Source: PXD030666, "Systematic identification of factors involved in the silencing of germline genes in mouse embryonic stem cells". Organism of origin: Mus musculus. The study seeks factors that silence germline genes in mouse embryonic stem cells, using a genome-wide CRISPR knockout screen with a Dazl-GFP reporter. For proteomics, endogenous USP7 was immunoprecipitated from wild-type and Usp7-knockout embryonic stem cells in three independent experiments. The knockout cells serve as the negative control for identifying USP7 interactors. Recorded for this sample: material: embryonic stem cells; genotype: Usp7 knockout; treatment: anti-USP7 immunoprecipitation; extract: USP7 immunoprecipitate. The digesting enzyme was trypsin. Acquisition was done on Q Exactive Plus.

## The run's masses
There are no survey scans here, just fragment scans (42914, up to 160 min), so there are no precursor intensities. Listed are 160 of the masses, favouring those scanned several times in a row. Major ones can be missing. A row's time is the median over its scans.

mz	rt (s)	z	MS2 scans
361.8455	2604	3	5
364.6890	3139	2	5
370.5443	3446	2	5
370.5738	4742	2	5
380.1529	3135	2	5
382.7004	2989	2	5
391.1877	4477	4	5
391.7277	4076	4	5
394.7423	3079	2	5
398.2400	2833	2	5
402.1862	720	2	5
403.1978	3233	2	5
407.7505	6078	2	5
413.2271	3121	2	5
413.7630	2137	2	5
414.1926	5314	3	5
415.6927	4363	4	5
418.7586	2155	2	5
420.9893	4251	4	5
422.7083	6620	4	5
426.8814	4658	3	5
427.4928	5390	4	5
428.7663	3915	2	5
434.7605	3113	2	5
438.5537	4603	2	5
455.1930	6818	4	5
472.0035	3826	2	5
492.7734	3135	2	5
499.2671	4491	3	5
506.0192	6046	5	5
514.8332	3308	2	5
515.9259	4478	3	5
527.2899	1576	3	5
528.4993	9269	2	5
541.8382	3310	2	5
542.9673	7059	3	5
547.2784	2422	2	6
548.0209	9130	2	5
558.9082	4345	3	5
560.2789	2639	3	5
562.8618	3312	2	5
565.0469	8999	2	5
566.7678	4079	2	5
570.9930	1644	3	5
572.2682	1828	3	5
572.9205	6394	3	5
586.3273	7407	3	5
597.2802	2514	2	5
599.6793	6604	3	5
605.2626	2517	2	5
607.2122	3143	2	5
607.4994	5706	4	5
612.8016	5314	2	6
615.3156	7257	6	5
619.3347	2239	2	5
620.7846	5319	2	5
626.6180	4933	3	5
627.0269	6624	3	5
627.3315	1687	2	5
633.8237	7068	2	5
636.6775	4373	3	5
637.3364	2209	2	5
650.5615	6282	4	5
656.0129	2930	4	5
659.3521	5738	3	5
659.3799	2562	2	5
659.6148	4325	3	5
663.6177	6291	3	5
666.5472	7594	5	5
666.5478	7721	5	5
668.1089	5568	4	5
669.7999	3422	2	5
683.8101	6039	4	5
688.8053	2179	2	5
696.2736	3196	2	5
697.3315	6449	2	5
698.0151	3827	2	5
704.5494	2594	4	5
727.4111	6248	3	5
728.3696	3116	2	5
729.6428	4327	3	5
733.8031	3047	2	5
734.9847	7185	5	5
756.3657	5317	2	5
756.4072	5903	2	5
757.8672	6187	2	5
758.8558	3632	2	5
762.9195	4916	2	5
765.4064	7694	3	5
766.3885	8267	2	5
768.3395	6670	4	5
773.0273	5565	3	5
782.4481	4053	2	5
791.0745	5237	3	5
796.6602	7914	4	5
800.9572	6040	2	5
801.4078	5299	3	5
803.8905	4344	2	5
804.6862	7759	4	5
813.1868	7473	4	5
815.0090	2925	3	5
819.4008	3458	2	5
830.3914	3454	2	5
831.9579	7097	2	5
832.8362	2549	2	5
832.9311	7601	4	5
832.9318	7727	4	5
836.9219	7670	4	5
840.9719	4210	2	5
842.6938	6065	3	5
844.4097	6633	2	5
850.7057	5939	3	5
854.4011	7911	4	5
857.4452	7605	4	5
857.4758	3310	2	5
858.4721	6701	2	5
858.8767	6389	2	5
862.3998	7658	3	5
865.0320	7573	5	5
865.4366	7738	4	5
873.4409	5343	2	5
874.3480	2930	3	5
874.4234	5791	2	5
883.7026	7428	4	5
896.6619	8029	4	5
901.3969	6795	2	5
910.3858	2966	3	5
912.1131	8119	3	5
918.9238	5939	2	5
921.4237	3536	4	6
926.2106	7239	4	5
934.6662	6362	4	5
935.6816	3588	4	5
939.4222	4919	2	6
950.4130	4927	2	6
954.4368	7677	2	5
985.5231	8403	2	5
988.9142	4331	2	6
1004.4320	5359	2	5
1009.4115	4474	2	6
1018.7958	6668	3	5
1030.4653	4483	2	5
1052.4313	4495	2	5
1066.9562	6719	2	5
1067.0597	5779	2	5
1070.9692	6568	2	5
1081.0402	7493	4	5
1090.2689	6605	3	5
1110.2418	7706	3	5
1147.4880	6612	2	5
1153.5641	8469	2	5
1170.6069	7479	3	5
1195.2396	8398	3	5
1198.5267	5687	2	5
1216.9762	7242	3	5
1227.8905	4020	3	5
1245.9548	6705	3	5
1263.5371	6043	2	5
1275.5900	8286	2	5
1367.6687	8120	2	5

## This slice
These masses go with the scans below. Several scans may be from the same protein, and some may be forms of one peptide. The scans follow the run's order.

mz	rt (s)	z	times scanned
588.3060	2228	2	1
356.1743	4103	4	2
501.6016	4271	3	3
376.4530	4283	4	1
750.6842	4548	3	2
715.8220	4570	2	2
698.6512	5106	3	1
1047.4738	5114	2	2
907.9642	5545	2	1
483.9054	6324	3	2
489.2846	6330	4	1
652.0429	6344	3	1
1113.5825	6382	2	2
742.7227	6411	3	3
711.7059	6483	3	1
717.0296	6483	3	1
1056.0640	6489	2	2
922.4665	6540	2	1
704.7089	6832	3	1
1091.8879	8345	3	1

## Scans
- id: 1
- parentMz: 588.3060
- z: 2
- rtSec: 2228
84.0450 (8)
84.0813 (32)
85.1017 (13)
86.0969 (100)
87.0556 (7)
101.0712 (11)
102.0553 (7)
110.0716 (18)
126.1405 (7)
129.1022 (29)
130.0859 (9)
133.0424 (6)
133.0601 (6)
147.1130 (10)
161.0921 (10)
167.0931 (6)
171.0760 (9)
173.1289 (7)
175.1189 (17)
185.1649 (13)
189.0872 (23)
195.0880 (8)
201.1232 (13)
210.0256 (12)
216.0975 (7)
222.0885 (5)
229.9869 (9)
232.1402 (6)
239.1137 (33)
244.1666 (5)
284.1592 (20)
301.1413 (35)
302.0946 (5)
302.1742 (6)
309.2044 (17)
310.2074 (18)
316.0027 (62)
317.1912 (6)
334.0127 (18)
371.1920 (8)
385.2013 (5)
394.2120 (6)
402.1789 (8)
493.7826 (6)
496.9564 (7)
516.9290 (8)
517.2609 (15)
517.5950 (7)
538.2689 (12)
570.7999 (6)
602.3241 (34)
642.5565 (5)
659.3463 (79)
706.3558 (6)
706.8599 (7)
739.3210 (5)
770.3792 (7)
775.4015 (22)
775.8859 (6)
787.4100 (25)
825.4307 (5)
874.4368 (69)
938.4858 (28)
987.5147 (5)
Peak annotations: imm. L/I 86.0969, y7+ 659.3463, y9+ 874.4368, y6+ 602.3241, y8+ 787.4100, b2+ 189.0872, b3-H2O+ 284.1592, y1+ 175.1189, b5+ 517.2609, int SI 201.1232, imm. Q 101.0712, a2+ 161.0921, b2-H2O+ 171.0760, imm. Q-NH3 84.0450, b4-H2O+ 371.1920, int SI-CO 173.1289, y8-NH3+ 770.3792, int SQ 216.0975, y3+ 317.1912, y8++ 394.2120, b3+ 302.1742, y10+ 987.5147, y8-H2O++ 385.2013
Interpretation: TSISQGPSTAAR 99%
Source protein: Dedicator of cytokinesis protein 6 (Dock6, Q8VDR9)

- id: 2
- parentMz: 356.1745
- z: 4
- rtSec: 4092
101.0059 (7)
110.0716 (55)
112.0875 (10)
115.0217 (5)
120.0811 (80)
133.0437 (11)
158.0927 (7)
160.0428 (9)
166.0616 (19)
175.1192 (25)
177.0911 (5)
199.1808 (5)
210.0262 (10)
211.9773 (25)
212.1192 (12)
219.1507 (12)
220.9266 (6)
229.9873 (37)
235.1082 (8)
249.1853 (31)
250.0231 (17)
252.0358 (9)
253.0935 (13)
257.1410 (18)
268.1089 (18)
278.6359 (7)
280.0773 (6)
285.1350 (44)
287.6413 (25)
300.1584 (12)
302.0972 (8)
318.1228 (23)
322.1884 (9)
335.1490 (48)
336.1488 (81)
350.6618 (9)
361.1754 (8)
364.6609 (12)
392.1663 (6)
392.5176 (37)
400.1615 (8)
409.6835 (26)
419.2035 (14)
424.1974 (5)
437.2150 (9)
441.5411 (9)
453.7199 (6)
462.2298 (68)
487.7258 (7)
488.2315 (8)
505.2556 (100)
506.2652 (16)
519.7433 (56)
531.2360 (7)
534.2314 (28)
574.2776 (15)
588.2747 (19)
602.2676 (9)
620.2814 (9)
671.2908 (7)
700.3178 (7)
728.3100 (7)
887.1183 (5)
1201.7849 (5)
Peak annotations: y4+ 505.2556, imm. F 120.0811, y7++ 462.2298, y8++ 519.7433, imm. H 110.0716, y2+ 335.1490, int FH 285.1350, y9+++ 392.5176, int DFRN(deam) 534.2314, y1+ 175.1192, y2-NH3+ 318.1228, y9++ 588.2747, int FH-CO 257.1410, int DFR 419.2035, int HD 253.0935, a2+ 219.1507, imm. C(cam) 133.0437, imm. R-NH3 112.0875, y10+++ 441.5411, y5+ 620.2814, int FHD 400.1615, y4-NH3+ 488.2315, b8++ 487.7258, y1-NH3+ 158.0927, y7-NH3++ 453.7199
Interpretation: VFHDFRN(deam)GLC(cam)R 99%
Source protein: Probable ATP-dependent RNA helicase DDX6 (Ddx6, P54823)

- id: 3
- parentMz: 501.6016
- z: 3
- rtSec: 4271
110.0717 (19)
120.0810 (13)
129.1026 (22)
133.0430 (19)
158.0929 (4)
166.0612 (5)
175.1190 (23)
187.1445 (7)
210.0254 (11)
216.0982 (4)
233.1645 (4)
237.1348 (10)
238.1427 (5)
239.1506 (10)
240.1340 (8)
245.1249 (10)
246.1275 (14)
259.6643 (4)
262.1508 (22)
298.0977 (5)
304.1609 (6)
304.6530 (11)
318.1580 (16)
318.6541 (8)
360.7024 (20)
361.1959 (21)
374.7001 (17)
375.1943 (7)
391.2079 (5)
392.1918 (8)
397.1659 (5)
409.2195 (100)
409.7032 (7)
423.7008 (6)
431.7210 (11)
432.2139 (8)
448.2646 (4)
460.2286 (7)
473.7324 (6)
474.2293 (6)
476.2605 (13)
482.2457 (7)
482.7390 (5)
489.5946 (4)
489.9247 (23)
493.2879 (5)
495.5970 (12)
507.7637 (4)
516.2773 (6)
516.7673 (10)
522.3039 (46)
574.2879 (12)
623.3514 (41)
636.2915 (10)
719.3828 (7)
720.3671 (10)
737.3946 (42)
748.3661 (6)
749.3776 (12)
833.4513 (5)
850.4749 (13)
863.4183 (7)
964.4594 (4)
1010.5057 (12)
Peak annotations: y3+ 409.2195, y4+ 522.3039, y6+ 737.3946, y5+ 623.3514, y1+ 175.1190, y2+ 262.1508, imm. H 110.0717, imm. C(cam) 133.0430, b6-H2O++ 374.7001, b5-H2O++ 318.1580, b4-NH3+ 476.2605, b2-H2O++ 120.0810, y7+ 850.4749, y8+ 1010.5057, b6-NH3+ 749.3776, y9++ 574.2879, p-H2O+++ 495.5970, b7-H2O++ 431.7210, b5-NH3+ 636.2915, y6-NH3+ 720.3671, int VH 237.1348, b2-H2O+ 239.1506, y2-NH3+ 245.1249, b2-NH3+ 240.1340, b7-NH3++ 432.2139, y3-NH3+ 392.1918, b8-H2O++ 482.2457, b6-NH3++ 375.1943, b7-NH3+ 863.4183, y6-H2O+ 719.3828, y7-NH3+ 833.4513, b4+ 493.2879, int VHC(cam) 397.1659, int HC(cam) 298.0977, y3-H2O+ 391.2079, b4-H2O++ 238.1427, b8-NH3++ 482.7390, int NT 216.0982, b8-NH3+ 964.4594, y1-NH3+ 158.0929
Interpretation: QKVHC(cam)LNTLFSR 99%
Source protein: Probable ATP-dependent RNA helicase DDX6 (Ddx6, P54823)

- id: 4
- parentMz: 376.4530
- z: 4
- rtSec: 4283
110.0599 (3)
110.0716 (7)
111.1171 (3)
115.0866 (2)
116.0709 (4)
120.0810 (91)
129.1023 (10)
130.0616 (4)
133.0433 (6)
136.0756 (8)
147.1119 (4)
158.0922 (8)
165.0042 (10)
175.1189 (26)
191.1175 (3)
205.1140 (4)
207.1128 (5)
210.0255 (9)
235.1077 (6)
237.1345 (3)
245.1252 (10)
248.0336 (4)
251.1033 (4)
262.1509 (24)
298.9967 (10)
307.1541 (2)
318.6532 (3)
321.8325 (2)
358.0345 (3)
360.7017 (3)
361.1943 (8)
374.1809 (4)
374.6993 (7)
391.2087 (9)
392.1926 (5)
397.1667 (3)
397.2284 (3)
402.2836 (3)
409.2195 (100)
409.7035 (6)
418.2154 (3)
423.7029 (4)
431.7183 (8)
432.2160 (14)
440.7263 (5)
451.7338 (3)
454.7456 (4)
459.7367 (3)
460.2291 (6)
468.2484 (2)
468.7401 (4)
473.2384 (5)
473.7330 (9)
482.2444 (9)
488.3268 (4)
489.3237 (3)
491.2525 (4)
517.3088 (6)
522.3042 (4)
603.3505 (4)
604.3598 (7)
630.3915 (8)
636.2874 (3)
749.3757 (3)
Same neutral mass as scan 3, at another charge and at about the same time. The peaks in common include scan 3's y1+, y2+, y3+ and y4+.
Peak annotations: y3+ 409.2195, b2-H2O++ 120.0810, y1+ 175.1189, y2+ 262.1509, b7-NH3++ 432.2160, y2-NH3+ 245.1252, b8-H2O++ 482.2444, y3-H2O+ 391.2087, b7-H2O++ 431.7183, y1-NH3+ 158.0922, imm. H 110.0716, b6-H2O++ 374.6993, imm. C(cam) 133.0433, int FS 235.1077, int FS-CO 207.1128, y3-NH3+ 392.1926, b7++ 440.7263, b8++ 491.2525, y3++ 205.1140, y4+ 522.3042, b6-NH3+ 749.3757, b5-NH3++ 318.6532, b5-NH3+ 636.2874, int VH 237.1345, int VHC(cam) 397.1667
Interpretation: QKVHC(cam)LNTLFSR 90%
Source protein: Probable ATP-dependent RNA helicase DDX6 (Ddx6, P54823)

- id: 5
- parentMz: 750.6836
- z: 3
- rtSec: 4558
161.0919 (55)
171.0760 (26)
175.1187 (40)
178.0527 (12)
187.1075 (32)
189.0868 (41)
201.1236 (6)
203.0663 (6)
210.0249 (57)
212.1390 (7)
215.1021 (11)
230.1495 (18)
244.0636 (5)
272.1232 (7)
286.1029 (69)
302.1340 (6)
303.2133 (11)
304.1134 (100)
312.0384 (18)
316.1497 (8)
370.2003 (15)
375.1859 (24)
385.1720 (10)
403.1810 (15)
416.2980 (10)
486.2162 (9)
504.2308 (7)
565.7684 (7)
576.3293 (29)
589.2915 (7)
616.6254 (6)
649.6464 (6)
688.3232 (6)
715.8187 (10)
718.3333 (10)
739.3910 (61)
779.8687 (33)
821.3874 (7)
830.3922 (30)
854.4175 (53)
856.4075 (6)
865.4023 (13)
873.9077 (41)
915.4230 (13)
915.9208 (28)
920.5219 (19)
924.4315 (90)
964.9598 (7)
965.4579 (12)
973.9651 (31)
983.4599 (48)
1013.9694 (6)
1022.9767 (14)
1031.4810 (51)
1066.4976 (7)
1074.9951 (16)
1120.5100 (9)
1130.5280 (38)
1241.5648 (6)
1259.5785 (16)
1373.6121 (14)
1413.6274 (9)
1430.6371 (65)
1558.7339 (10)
Peak annotations: b3+ 304.1134, y15++ 924.4315, b3-H2O+ 286.1029, y11+ 1430.6371, y5+ 739.3910, a2+ 161.0919, y6+ 854.4175, y17++ 1031.4810, y7+ 983.4599, b2+ 189.0868, y14++ 873.9077, y1+ 175.1187, y8+ 1130.5280, y12++ 779.8687, int DV-CO 187.1075, y16++ 973.9651, y13++ 830.3922, y4+ 576.3293, y15-NH3++ 915.9208, b2-H2O+ 171.0760, a4+ 375.1859, int TK 230.1495, y18++ 1074.9951, y9+ 1259.5785, b4+ 403.1810, y5++ 370.2003, y10+ 1373.6121, y15-H2O++ 915.4230, y14-NH3++ 865.4023, y7-H2O+ 965.4579, y2+ 303.2133, int DV 215.1021, y12+ 1558.7339, y11++ 715.8187, y3+ 416.2980, b4-H2O+ 385.1720, b11+ 1120.5100, b5-H2O+ 486.2162, int DVT 316.1497, y8++ 565.7684, y13-H2O++ 821.3874, y16-H2O++ 964.9598, b5+ 504.2308, int TK-H2O 212.1390, int VT 201.1236, int SDV 302.1340, int SD 203.0663, y9-H2O+ 1241.5648, y16+++ 649.6464
Interpretation: TSDVTSTKGNEFEDYC(cam)LKR 99%
Source protein: Probable ATP-dependent RNA helicase DDX6 (Ddx6, P54823)

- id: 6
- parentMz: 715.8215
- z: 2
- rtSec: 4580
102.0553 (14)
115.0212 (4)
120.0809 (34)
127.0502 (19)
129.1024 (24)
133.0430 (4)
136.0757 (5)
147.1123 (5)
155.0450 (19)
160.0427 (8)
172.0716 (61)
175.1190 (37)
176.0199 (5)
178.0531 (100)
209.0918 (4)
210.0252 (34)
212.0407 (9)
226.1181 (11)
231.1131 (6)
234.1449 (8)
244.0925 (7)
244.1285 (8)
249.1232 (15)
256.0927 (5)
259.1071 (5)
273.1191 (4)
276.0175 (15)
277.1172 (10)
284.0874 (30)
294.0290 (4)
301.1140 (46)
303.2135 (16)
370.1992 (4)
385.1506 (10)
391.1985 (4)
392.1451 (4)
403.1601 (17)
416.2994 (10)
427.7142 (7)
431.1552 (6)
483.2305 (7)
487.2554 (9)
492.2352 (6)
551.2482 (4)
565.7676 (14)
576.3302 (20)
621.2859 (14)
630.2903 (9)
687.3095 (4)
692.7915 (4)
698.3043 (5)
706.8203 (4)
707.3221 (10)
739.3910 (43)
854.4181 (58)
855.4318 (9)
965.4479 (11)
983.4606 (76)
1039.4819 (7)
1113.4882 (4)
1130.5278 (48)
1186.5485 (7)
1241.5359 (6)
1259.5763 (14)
Relative to scan 5, this peptide measures about 819.40 Da lighter. The peaks in common include that scan's y4+, y5+, y5++, y6+, y7+, y8+, y8++ and y9+. Shifted by that mass: scan 5's b11+ to 301.1140 (b3+ here).
Peak annotations: y7+ 983.4606, b2+ 172.0716, y6+ 854.4181, y8+ 1130.5278, b3+ 301.1140, y5+ 739.3910, y1+ 175.1190, imm. F 120.0809, b3-NH3+ 284.0874, y4+ 576.3302, b2-NH3+ 155.0450, y2+ 303.2135, int EF-CO 249.1232, imm. E 102.0553, y9+ 1259.5763, y9-H2O++ 621.2859, y8++ 565.7676, y7-H2O+ 965.4479, int EF 277.1172, y3+ 416.2994, y9++ 630.2903, y6++ 427.7142, int NE 244.0925, y7-H2O++ 483.2305, b4-NH3+ 431.1552, y7++ 492.2352, imm. Y 136.0757, int EF-H2O 259.1071, a3+ 273.1191, p-H2O++ 706.8203, y5++ 370.1992, int FED 392.1451, imm. C(cam) 133.0430, y10++ 687.3095
Interpretation: GNEFEDYC(cam)LKR 99%
Source protein: Probable ATP-dependent RNA helicase DDX6 (Ddx6, P54823)

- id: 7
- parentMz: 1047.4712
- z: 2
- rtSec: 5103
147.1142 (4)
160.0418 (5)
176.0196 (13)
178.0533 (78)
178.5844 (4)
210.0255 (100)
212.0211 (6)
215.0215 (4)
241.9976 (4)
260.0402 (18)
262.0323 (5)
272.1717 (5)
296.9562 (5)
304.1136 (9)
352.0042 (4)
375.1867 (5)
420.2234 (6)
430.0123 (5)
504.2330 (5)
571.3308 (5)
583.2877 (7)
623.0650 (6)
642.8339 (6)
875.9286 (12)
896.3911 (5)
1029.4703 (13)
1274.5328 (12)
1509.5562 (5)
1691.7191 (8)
Against scan 5, the neutral mass is about 156.10 Da lighter. Recurring here: that scan's b3+ and b5+. Shifted by that mass: scan 5's y2+ to 147.1142 (y1+ here), y4+ to 420.2234 (y3+ here), y5+ to 583.2877 (y4+ here), y11+ to 1274.5328 (y10+ here).
Peak annotations: y10+ 1274.5328, b3+ 304.1136, y4+ 583.2877, y3+ 420.2234, b5+ 504.2330, y1+ 147.1142
Interpretation: TSDVTSTKGNEFEDYC(cam)LK 90%
Source protein: Probable ATP-dependent RNA helicase DDX6 (Ddx6, P54823)

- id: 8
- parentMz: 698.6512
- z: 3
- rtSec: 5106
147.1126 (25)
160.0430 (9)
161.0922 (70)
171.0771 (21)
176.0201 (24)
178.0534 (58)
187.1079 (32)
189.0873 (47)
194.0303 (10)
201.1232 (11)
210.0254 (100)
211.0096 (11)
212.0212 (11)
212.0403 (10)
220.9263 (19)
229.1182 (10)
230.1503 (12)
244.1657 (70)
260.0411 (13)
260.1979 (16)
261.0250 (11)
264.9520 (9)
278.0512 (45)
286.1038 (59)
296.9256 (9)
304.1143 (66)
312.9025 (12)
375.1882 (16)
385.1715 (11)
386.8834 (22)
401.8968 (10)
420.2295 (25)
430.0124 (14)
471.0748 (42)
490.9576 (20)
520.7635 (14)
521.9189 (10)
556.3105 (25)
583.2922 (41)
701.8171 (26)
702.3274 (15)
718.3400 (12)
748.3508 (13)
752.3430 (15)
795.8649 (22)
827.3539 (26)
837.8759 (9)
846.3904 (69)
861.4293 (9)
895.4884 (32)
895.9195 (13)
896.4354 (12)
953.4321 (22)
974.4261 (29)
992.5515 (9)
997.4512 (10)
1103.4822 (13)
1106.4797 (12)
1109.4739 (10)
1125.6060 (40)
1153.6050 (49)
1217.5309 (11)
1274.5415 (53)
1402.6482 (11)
The same neutral mass as scan 7, in a different charge state and at about the same time. Shared peaks include that scan's b3+, y1+, y3+, y4+ and y10+.
Peak annotations: a2+ 161.0922, y14++ 846.3904, b3+ 304.1143, b3-H2O+ 286.1038, y10+ 1274.5415, b2+ 189.0873, y4+ 583.2922, y7+ 974.4261, y11++ 701.8171, y6+ 827.3539, y3+ 420.2295, y1+ 147.1126, y13++ 795.8649, y16++ 953.4321, b2-H2O+ 171.0771, y2+ 260.1979, y12++ 752.3430, y15++ 895.9195, y8+ 1103.4822, int TK 230.1503, y9+ 1217.5309, int VT 201.1232, y11+ 1402.6482, b4-H2O+ 385.1715, b15++ 837.8759
Interpretation: TSDVTSTKGNEFEDYC(cam)LK 99%
Source protein: Probable ATP-dependent RNA helicase DDX6 (Ddx6, P54823)

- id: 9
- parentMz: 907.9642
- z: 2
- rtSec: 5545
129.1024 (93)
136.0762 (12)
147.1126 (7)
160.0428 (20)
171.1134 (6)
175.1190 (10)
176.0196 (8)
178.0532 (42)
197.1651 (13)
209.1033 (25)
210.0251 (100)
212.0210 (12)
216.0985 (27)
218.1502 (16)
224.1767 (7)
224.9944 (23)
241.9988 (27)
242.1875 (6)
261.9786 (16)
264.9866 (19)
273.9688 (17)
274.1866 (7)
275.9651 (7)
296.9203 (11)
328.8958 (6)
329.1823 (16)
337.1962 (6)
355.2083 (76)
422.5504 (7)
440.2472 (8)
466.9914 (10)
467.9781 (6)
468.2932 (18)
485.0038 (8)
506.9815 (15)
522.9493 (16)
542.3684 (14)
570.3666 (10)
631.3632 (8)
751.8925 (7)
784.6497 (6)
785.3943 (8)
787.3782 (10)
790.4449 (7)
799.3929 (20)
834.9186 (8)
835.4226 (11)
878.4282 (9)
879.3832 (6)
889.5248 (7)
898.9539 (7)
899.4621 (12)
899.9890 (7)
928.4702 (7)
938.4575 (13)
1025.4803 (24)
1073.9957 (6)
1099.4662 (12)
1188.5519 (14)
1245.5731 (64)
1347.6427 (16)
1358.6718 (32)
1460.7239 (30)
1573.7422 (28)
Peak annotations: y1-H2O+ 129.1024, y3+ 355.2083, y10+ 1245.5731, y11+ 1358.6718, b12+ 1460.7239, y13+ 1573.7422, int SQ 216.0985, int HA 209.1033, y8+ 1025.4803, b13++ 799.3929, y4+ 468.2932, b11+ 1347.6427, y2+ 218.1502, int ISQ 329.1823, a5+ 542.3684, y9+ 1188.5519, y7+ 938.4575, p-NH3++ 899.4621, imm. Y 136.0762, b14++ M+1 835.4226, b5+ 570.3666, y13++ 787.3782, b14++ 834.9186, b4-NH3+ 440.2472, y5+ 631.3632, p-H2O++ 898.9539, b7+ 790.4449, y1+ 147.1126, b2-H2O+ 224.1767, b2+ 242.1875, y3-H2O+ 337.1962, int LG 171.1134
Interpretation: KISQLGYSC(cam)FYIHAK 99%
Source protein: Probable ATP-dependent RNA helicase DDX6 (Ddx6, P54823)

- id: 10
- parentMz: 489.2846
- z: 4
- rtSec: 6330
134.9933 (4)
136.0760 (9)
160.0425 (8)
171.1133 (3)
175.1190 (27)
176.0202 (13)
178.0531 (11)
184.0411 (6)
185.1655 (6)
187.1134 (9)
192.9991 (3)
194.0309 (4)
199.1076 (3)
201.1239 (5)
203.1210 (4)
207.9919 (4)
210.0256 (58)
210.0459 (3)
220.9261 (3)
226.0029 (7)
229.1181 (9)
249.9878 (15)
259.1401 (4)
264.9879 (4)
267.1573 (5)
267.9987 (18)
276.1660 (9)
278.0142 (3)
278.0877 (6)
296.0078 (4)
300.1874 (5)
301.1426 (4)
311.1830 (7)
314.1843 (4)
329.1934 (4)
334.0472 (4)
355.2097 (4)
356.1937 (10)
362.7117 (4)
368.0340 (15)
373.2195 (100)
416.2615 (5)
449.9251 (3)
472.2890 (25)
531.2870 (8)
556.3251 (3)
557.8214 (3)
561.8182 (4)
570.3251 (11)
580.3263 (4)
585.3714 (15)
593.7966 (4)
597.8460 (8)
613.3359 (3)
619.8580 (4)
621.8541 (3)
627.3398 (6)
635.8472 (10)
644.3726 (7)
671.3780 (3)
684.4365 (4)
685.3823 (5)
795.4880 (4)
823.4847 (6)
Peak annotations: y3+ 373.2195, y1+ 175.1190, y4+ 472.2890, y5+ 585.3714, b10++ 570.3251, b11++ 635.8472, y3-NH3+ 356.1937, y2+ 276.1660, b2+ 229.1181, y3++ 187.1134, a2+ 201.1239, b12++ 685.3823, b10-NH3++ 561.8182, y6+ 684.4365, y2-NH3+ 259.1401, y3-H2O+ 355.2097, b8+++ 314.1843, int PT 199.1076, int PT-CO 171.1133
Interpretation: LDLKKDNIQAMVIVPTR 99%
Source protein: Probable ATP-dependent RNA helicase DDX6 (Ddx6, P54823)

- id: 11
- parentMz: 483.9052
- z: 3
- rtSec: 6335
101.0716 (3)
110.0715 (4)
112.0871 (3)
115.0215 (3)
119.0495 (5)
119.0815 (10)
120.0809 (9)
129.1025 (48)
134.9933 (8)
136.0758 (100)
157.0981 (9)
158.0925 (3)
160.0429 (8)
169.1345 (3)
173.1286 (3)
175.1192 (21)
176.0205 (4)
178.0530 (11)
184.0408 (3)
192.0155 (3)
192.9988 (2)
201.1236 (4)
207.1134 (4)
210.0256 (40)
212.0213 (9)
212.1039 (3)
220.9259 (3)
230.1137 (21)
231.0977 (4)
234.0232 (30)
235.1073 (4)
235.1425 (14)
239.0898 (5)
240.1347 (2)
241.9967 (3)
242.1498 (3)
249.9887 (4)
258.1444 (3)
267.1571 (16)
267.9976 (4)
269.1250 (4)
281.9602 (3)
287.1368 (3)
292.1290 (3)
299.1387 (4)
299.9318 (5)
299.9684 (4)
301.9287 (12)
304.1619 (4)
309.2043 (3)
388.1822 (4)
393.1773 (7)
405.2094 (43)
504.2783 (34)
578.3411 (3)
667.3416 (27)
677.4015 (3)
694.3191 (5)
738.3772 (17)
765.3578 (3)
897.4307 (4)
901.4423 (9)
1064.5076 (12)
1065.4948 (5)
Peak annotations: imm. Y 136.0758, a2+ 129.1025, y3+ 405.2094, y4+ 504.2783, y5+ 667.3416, y1+ 175.1192, int TQ 230.1137, y6+ 738.3772, y8+ 1064.5076, b2+ 157.0981, y7+ 901.4423, int TQY 393.1773, b6-H2O+ 694.3191, int TE 231.0977, int YA 235.1073, y3-NH3+ 388.1822, y2+ 304.1619, int VT 201.1236, int YA-CO 207.1134, y1-NH3+ 158.0925, b3+ 258.1444, y2-NH3+ 287.1368, imm. R-NH3 112.0871, b7-H2O+ 765.3578, int TQ-H2O 212.1039, int VT-CO 173.1286, int QY 292.1290, imm. Q 101.0716, b3-H2O+ 240.1347
Interpretation: GVTQYYAYVTER 99%
Source protein: Probable ATP-dependent RNA helicase DDX6 (Ddx6, P54823)

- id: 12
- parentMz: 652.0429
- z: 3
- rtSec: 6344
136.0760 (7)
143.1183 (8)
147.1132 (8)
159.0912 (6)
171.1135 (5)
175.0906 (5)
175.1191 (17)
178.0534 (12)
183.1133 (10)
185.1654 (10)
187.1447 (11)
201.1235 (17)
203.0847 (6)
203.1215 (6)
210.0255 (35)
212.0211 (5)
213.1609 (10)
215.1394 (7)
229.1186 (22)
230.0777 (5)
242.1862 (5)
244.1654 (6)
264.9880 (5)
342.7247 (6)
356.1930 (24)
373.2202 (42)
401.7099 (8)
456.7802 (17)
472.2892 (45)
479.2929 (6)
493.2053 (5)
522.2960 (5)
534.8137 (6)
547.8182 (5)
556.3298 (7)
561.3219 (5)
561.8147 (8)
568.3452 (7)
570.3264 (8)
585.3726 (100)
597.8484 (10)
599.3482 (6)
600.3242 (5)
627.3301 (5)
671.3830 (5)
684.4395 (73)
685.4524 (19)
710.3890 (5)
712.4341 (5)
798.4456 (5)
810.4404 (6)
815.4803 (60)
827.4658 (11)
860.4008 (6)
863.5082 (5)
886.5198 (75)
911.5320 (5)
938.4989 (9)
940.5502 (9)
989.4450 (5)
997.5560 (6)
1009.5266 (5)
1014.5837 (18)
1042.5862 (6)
Same neutral mass as scan 10, in a different charge state and at about the same time. The peaks in common include that scan's b2+, b10++, y1+, y3+, y4+, y5+ and y6+.
Peak annotations: y5+ 585.3726, y8+ 886.5198, y6+ 684.4395, y7+ 815.4803, y4+ 472.2892, y3+ 373.2202, y3-NH3+ 356.1930, b2+ 229.1186, y9+ 1014.5837, y1+ 175.1191, a2+ 201.1235, b7+ 827.4658, int VI-CO 185.1654, int VI 213.1609, b8+ 940.5502, b10-NH3++ 561.8147, b10++ 570.3264, y5-NH3+ 568.3452, int AM 203.0847, y6++ 342.7247, y9-NH3+ 997.5560, b9++ 534.8137, b7-NH3+ 810.4404, int LK 242.1862, b11-NH3++ 627.3301, int DN 230.0777, y15++ 863.5082, int AM-CO 175.0906, b10-H2O++ 561.3219
Interpretation: LDLKKDNIQAMVIVPTR 99%
Source protein: Probable ATP-dependent RNA helicase DDX6 (Ddx6, P54823)

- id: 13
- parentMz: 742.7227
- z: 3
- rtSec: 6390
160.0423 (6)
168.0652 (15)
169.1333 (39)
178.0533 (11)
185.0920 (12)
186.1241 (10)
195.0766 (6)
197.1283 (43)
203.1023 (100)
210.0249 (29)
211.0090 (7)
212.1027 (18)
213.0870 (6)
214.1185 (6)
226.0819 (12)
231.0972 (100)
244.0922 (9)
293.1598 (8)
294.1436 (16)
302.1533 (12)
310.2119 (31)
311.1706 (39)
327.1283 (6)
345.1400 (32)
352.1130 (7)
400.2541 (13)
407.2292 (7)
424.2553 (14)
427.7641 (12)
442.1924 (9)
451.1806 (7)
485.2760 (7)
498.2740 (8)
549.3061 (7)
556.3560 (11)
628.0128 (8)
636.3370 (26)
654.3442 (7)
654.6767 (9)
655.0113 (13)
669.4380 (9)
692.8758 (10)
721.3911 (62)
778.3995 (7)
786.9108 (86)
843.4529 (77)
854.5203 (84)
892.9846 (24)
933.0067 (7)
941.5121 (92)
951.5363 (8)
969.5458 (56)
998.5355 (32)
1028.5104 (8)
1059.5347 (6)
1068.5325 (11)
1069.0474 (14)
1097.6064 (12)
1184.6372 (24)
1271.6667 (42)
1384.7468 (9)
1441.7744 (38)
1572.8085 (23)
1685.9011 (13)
Peak annotations: b2+ 231.0972, a2+ 203.1023, y18++ 941.5121, y15++ 786.9108, y8+ 854.5203, y16++ 843.4529, y14++ 721.3911, y9+ 969.5458, int PV 197.1283, y12+ 1271.6667, int NPV 311.1706, int PV-CO 169.1333, y14+ 1441.7744, y19++ 998.5355, b3+ 345.1400, int PVI 310.2119, y12++ 636.3370, y11+ 1184.6372, y17++ 892.9846, y15+ 1572.8085, int NP 212.1027, int NPVI 424.2553, y16+ 1685.9011, y4+ 400.2541, int IMG 302.1533, y10+ 1097.6064, y8++ 427.7641, int EN-H2O 226.0819, y5+ 556.3560, y13++ 692.8758, y13+ 1384.7468, int EN 244.0922, b4+ 442.1924, y6+ 669.4380, int PVIMG 498.2740, y18+++ 628.0128, y9++ 485.2760, y10++ 549.3061, y18-NH3++ 933.0067, b6+ 654.3442, y15-NH3++ 778.3995, b2-H2O+ 213.0870, b3-H2O+ 327.1283
Interpretation: TENPVIMGLSSQN(deam)GQLRGPVK 99%
Source protein: Probable ATP-dependent RNA helicase DDX6 (Ddx6, P54823)

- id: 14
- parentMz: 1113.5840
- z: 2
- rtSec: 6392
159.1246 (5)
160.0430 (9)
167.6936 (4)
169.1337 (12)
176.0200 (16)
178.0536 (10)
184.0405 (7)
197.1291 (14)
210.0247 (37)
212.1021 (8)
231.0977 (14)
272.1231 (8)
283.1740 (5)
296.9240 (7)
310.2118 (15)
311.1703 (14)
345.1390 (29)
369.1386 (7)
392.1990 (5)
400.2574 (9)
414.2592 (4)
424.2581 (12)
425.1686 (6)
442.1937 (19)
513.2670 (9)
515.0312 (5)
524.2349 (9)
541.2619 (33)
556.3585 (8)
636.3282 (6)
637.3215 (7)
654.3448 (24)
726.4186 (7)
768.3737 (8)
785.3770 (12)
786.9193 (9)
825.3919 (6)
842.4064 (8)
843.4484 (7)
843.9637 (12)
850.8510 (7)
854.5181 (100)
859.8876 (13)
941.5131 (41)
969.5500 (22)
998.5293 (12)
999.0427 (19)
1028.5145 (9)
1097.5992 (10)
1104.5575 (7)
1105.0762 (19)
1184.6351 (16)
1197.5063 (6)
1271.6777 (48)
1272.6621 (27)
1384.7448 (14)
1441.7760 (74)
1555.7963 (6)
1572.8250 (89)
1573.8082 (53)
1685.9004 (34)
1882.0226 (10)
Same neutral mass as scan 13, at another charge and at about the same time. Shared peaks include scan 13's y13+, y14+, y15+, y15++, y16+, y16++, y18++ and y19++.
Peak annotations: y8+ 854.5181, y15+ 1572.8250, y14+ 1441.7760, y12+ 1271.6777, y18++ 941.5131, y16+ 1685.9004, b5+ 541.2619, b3+ 345.1390, b6+ 654.3448, y9+ 969.5500, p-NH3++ 1105.0762, b4+ 442.1937, y11+ 1184.6351, int PVI 310.2118, int PV 197.1291, int NPV 311.1703, y13+ 1384.7448, b2+ 231.0977, int PV-CO 169.1337, y19++ 998.5293, b7+ 785.3770, int NPVI 424.2581, y10+ 1097.5992, y18+ 1882.0226, y4+ 400.2574, y15++ 786.9193, b5-NH3+ 524.2349, a5+ 513.2670, int NP 212.1021, y5+ 556.3585, b8+ 842.4064, b7-NH3+ 768.3737, p-H2O++ 1104.5575, b6-NH3+ 637.3215, y16++ 843.4484, y15-NH3+ 1555.7963, b8-NH3+ 825.3919, y12++ 636.3282, b4-NH3+ 425.1686
Interpretation: TENPVIMGLSSQN(deam)GQLRGPVK 99%
Source protein: Probable ATP-dependent RNA helicase DDX6 (Ddx6, P54823)

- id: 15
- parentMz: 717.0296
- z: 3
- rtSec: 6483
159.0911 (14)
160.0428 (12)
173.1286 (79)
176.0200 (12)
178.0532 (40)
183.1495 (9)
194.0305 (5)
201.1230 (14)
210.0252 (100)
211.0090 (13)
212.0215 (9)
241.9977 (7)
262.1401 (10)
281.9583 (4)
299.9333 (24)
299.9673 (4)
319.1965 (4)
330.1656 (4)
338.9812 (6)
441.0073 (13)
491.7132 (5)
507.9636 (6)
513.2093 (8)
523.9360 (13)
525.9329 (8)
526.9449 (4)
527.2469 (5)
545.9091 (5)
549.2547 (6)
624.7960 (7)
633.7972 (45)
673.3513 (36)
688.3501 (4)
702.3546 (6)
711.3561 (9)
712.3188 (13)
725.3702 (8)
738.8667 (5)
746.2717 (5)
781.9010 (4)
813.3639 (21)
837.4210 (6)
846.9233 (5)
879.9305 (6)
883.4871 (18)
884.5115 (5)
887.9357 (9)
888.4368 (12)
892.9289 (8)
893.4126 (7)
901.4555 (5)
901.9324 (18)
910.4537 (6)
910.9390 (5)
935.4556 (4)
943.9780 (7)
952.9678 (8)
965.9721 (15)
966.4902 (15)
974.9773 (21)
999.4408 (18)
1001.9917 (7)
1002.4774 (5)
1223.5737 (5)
Peak annotations: a2+ 173.1286, b11++ 633.7972, y6+ 673.3513, y17++ 974.9773, y16-NH3++ 901.9324, y8+ 883.4871, y17-H2O++ 965.9721, b2+ 201.1230, b16++ M+1 888.4368, y2+ 262.1401, b16++ 887.9357, p-NH3+++ 711.3561, y13++ 725.3702, b11-H2O++ 624.7960, b18++ 1001.9917, y16++ 910.4537, y15-NH3++ 837.4210, b13++ 738.8667, int PSNID 527.2469, y16-H2O++ 901.4555, y14++ 781.9010, y12-NH3++ 688.3501, b3+ 330.1656, b17-H2O++ 935.4556
Interpretation: SIEEQLGTEIKPIPSNIDK and a calcium ion in place of two protons (+37.947 Da), position not fixed by the fragments 90%
Source protein: Probable ATP-dependent RNA helicase DDX6 (Ddx6, P54823)

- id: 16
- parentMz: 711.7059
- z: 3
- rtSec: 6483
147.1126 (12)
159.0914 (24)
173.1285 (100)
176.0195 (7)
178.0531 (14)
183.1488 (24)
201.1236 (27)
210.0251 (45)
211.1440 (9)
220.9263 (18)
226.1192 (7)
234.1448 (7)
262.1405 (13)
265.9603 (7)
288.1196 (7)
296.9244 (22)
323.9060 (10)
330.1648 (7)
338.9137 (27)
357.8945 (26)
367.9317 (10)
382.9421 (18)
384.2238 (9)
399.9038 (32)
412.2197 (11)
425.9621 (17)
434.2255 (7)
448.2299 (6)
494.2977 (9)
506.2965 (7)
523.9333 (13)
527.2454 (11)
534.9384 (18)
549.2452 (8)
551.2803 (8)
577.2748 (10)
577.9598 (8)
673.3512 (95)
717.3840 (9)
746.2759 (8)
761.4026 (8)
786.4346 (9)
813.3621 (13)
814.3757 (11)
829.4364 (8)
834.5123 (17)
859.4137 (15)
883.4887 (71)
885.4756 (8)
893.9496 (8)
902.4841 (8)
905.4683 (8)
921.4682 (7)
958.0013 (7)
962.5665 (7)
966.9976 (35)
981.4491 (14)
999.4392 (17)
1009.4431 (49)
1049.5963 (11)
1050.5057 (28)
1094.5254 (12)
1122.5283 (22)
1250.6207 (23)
Relative to scan 15, this peptide measures about 15.97 Da lighter. The peaks in common include that scan's b2+, b3+, y2+, y6+ and y8+. Shifted by that mass, divided by the ion's charge: that scan's y13++ to 717.3840, y16++ to 902.4841, y17++ to 966.9976.
Peak annotations: a2+ 173.1285, y6+ 673.3512, y8+ 883.4887, b9+ 1009.4431, y17++ 966.9976, b2+ 201.1236, int PI-CO 183.1488, b11+ 1250.6207, b10+ 1122.5283, a9+ 981.4491, y2+ 262.1405, y1+ 147.1126, int PSNID 527.2454, int IPSN 412.2197, y13++ 717.3840, int PI 211.1440, y7+ 786.4346, y16++ 902.4841, y15-NH3++ 829.4364, b3+ 330.1648, y17-H2O++ 958.0013, y9++ 506.2965
Interpretation: SIEEQLGTEIKPIPSNIDK and a sodium ion in place of a proton (+21.982 Da), position not fixed by the fragments 90%
Source protein: Probable ATP-dependent RNA helicase DDX6 (Ddx6, P54823)

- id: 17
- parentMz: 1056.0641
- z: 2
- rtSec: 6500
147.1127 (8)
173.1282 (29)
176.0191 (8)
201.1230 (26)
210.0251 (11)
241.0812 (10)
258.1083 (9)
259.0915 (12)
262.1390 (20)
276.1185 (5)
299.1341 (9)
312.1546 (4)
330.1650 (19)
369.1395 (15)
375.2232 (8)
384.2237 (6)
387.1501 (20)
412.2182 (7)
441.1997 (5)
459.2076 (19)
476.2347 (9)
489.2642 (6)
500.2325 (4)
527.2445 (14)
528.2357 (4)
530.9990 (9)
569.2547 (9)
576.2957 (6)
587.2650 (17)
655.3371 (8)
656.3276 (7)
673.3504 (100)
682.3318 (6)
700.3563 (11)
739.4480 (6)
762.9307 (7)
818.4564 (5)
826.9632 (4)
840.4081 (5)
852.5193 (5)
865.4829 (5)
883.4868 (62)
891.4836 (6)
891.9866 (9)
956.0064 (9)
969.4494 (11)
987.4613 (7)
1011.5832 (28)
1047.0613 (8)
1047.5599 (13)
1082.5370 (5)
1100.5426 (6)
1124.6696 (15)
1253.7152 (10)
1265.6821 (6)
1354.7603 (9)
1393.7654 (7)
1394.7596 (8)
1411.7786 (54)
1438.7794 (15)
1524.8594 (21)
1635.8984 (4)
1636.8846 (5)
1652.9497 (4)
Against scan 16, the neutral mass is about 21.98 Da lighter. Shared peaks include that scan's b2+, b3+, y1+, y2+, y6+ and y8+. Moved by the same mass, divided by the ion's charge: that scan's b9+ to 987.4613, b10+ to 1100.5426, y16++ to 891.4836, y17++ to 956.0064.
Peak annotations: y6+ 673.3504, y8+ 883.4868, y13+ 1411.7786, a2+ 173.1282, y9+ 1011.5832, b2+ 201.1230, y14+ 1524.8594, int EEQ 387.1501, y2+ 262.1390, b4+ 459.2076, b3+ 330.1650, b5+ 587.2650, int EEQ-H2O 369.1395, b13+ 1438.7794, y10+ 1124.6696, int PSNID 527.2445, p-NH3++ 1047.5599, int EE 259.0915, b6+ 700.3563, b9-H2O+ 969.4494, y11+ 1253.7152, int EE-H2O 241.0812, int PSN 299.1341, y12+ 1354.7603, y17++ 956.0064, b5-H2O+ 569.2547, int EQ 258.1083, y16++ M+1 891.9866, y1+ 147.1127, y6-H2O+ 655.3371, y13-NH3+ 1394.7596, p-H2O++ 1047.0613, y3+ 375.2232, int IPSN 412.2182, b9+ 987.4613, y6-NH3+ 656.3276, y13-H2O+ 1393.7654, y14++ 762.9307, y4+ 489.2642, b10+ 1100.5426, y5+ 576.2957, y16++ 891.4836, b10-H2O+ 1082.5370, y8-H2O+ 865.4829, y15-NH3++ 818.4564, b8-H2O+ 840.4081, b4-H2O+ 441.1997, y15++ 826.9632, int IEEQ 500.2325, y15-NH3+ 1635.8984, b3-H2O+ 312.1546
Interpretation: SIEEQLGTEIKPIPSNIDK 99%
Source protein: Probable ATP-dependent RNA helicase DDX6 (Ddx6, P54823)

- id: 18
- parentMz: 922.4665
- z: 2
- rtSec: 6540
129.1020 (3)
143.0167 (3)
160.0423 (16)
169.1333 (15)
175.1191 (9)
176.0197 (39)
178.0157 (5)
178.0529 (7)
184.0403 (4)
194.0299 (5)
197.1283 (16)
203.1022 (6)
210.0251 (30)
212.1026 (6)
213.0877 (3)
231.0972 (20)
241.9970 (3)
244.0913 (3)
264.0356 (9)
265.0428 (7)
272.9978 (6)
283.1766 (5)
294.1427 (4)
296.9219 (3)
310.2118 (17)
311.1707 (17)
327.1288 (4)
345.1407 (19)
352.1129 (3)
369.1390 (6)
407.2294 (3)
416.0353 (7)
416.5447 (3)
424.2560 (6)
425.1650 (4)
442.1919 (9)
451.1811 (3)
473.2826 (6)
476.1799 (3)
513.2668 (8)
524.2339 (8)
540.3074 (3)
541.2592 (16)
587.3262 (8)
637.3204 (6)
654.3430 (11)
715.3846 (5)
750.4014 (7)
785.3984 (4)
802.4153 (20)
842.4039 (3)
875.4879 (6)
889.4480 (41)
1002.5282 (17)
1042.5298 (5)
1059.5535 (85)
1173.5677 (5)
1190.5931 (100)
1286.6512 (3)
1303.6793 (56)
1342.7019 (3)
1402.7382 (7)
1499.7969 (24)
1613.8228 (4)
Relative to scan 13, this peptide measures about 382.23 Da lighter. The peaks in common include that scan's b2+, b3+, b4+ and b6+. Moved by the same mass: scan 13's y9+ to 587.3262 (y5+ here), y10+ to 715.3846 (y6+ here), y11+ to 802.4153 (y7+ here), y12+ to 889.4480 (y8+ here), y13+ to 1002.5282 (y9+ here).
Peak annotations: y11+ 1190.5931, y10+ 1059.5535, y12+ 1303.6793, y8+ 889.4480, y14+ 1499.7969, y7+ 802.4153, b2+ 231.0972, b3+ 345.1407, int NPV 311.1707, int PVI 310.2118, y9+ 1002.5282, int PV 197.1283, b5+ 541.2592, int PV-CO 169.1333, b6+ 654.3430, y1+ 175.1191, b4+ 442.1919, b5-NH3+ 524.2339, y5+ 587.3262, a5+ 513.2668, y14++ 750.4014, y13+ 1402.7382, b6-NH3+ 637.3204, int NP 212.1026, a2+ 203.1022, int NPVI 424.2560, y4+ 473.2826, y6+ 715.3846, b10+ 1042.5298, y11-NH3+ 1173.5677, b4-NH3+ 425.1650, y15+ 1613.8228, b3-H2O+ 327.1288, y12-NH3+ 1286.6512, b2-H2O+ 213.0877, int EN 244.0913, b8+ 842.4039
Interpretation: TENPVIMGLSSQNGQLR 99%
Source protein: Probable ATP-dependent RNA helicase DDX6 (Ddx6, P54823)

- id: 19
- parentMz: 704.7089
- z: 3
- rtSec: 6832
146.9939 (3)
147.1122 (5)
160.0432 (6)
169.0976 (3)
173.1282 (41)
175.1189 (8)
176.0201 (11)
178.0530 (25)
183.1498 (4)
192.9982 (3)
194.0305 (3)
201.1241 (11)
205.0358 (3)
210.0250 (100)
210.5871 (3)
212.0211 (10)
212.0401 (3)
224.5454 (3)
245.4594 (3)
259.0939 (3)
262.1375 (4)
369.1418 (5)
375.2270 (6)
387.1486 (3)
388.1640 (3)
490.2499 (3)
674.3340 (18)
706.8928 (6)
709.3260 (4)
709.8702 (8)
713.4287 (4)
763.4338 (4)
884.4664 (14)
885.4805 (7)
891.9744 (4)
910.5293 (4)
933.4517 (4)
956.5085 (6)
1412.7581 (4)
Compared with scan 17, this peptide measures about 0.99 Da heavier. Shared peaks include that scan's b2+, y1+, y2+ and y3+. Moved by the same mass, divided by the ion's charge: scan 17's y4+ to 490.2499, y6+ to 674.3340, y8+ to 884.4664, y13+ to 1412.7581, y14++ to 763.4338.
Peak annotations: a2+ 173.1282, y6+ 674.3340, y8+ 884.4664, b2+ 201.1241, y13++ 706.8928, y17++ 956.5085, y3+ 375.2270, int EEQ-H2O 369.1418, y1+ 147.1122, y14++ 763.4338, y16++ 891.9744, y2+ 262.1375, y13+ 1412.7581, int EEQ 387.1486, y4+ 490.2499
Interpretation: SIEEQLGTEIKPIPSN(deam)IDK 98%
Source protein: Probable ATP-dependent RNA helicase DDX6 (Ddx6, P54823)

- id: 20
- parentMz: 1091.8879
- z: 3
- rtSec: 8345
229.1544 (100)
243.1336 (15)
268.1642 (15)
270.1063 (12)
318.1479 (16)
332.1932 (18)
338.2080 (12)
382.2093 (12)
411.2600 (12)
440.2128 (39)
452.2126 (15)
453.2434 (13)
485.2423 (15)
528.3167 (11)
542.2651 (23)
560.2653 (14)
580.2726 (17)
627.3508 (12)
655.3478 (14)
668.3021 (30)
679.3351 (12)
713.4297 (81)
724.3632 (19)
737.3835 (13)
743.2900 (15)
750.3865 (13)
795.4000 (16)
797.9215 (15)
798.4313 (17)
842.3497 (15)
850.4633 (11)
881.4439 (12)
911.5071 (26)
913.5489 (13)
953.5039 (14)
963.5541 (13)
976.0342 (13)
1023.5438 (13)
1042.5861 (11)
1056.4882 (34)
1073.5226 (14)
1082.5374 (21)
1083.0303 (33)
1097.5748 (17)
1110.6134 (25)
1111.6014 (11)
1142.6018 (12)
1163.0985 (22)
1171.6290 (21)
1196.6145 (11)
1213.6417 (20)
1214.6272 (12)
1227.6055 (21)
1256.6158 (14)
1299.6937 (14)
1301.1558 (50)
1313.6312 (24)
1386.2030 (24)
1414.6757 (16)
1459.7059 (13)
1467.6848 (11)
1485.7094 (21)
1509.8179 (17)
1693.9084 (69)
Peak annotations: y7+ 713.4297, y16+ 1693.9084, y23++ 1301.1558, y17++ 911.5071, b24++ 1386.2030, b5-H2O+ 542.2651, y21++ 1163.0985, y11+ 1171.6290, y22++ 1227.6055, y14+ 1509.8179, y20++ 1097.5748, int LM(ox)G 318.1479, b4-H2O+ 485.2423, b2+ 243.1336, y12+ 1299.6937, b5+ 560.2653, b6-H2O+ 655.3478, y26++ 1459.7059, y9+ 913.5489, y18++ 976.0342, b3-H2O+ 338.2080, int SIPI 411.2600, y10+ 1042.5861
Interpretation: ELLM(ox)GIFEMGWEKPSPIQEESIPIALSGR 99%
Source protein: Probable ATP-dependent RNA helicase DDX6 (Ddx6, P54823)

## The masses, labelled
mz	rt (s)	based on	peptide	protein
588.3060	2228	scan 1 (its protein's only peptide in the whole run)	TSISQGPSTAAR	Dock6 (rests on one peptide)
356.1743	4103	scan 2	VFHDFRN(deam)GLC(cam)R	Ddx6
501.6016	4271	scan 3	QKVHC(cam)LNTLFSR	Ddx6
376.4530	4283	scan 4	QKVHC(cam)LNTLFSR	Ddx6
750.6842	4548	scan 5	TSDVTSTKGNEFEDYC(cam)LKR	Ddx6
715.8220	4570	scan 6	GNEFEDYC(cam)LKR	Ddx6
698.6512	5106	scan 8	TSDVTSTKGNEFEDYC(cam)LK	Ddx6
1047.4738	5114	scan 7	TSDVTSTKGNEFEDYC(cam)LK	Ddx6
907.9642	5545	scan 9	KISQLGYSC(cam)FYIHAK	Ddx6
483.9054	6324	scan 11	GVTQYYAYVTER	Ddx6
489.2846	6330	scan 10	LDLKKDNIQAMVIVPTR	Ddx6
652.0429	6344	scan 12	LDLKKDNIQAMVIVPTR	Ddx6
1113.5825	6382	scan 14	TENPVIMGLSSQN(deam)GQLRGPVK	Ddx6
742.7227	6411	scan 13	TENPVIMGLSSQN(deam)GQLRGPVK	Ddx6
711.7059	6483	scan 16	SIEEQLGTEIKPIPSNIDK plus a sodium ion in place of a proton (+21.982 Da), site not determined	Ddx6
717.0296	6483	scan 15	SIEEQLGTEIKPIPSNIDK with a calcium ion in place of two protons (+37.947 Da) (unlocalised)	Ddx6
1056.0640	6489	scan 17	SIEEQLGTEIKPIPSNIDK	Ddx6
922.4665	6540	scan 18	TENPVIMGLSSQNGQLR	Ddx6
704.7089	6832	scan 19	SIEEQLGTEIKPIPSN(deam)IDK	Ddx6
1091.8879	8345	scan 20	ELLM(ox)GIFEMGWEKPSPIQEESIPIALSGR	Ddx6

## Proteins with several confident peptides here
- Scans 2, 3, 4, 5, 6, 7, 8, 9, 10, 11, 12, 13, 14, 15, 16, 17, 18, 19 and 20: 12 peptides of Probable ATP-dependent RNA helicase DDX6 (Ddx6, P54823). These scans cover residues 6-26, 87-134, 158-174, 308-331, 353-367, 376-386 and 448-466 of its 483 residues.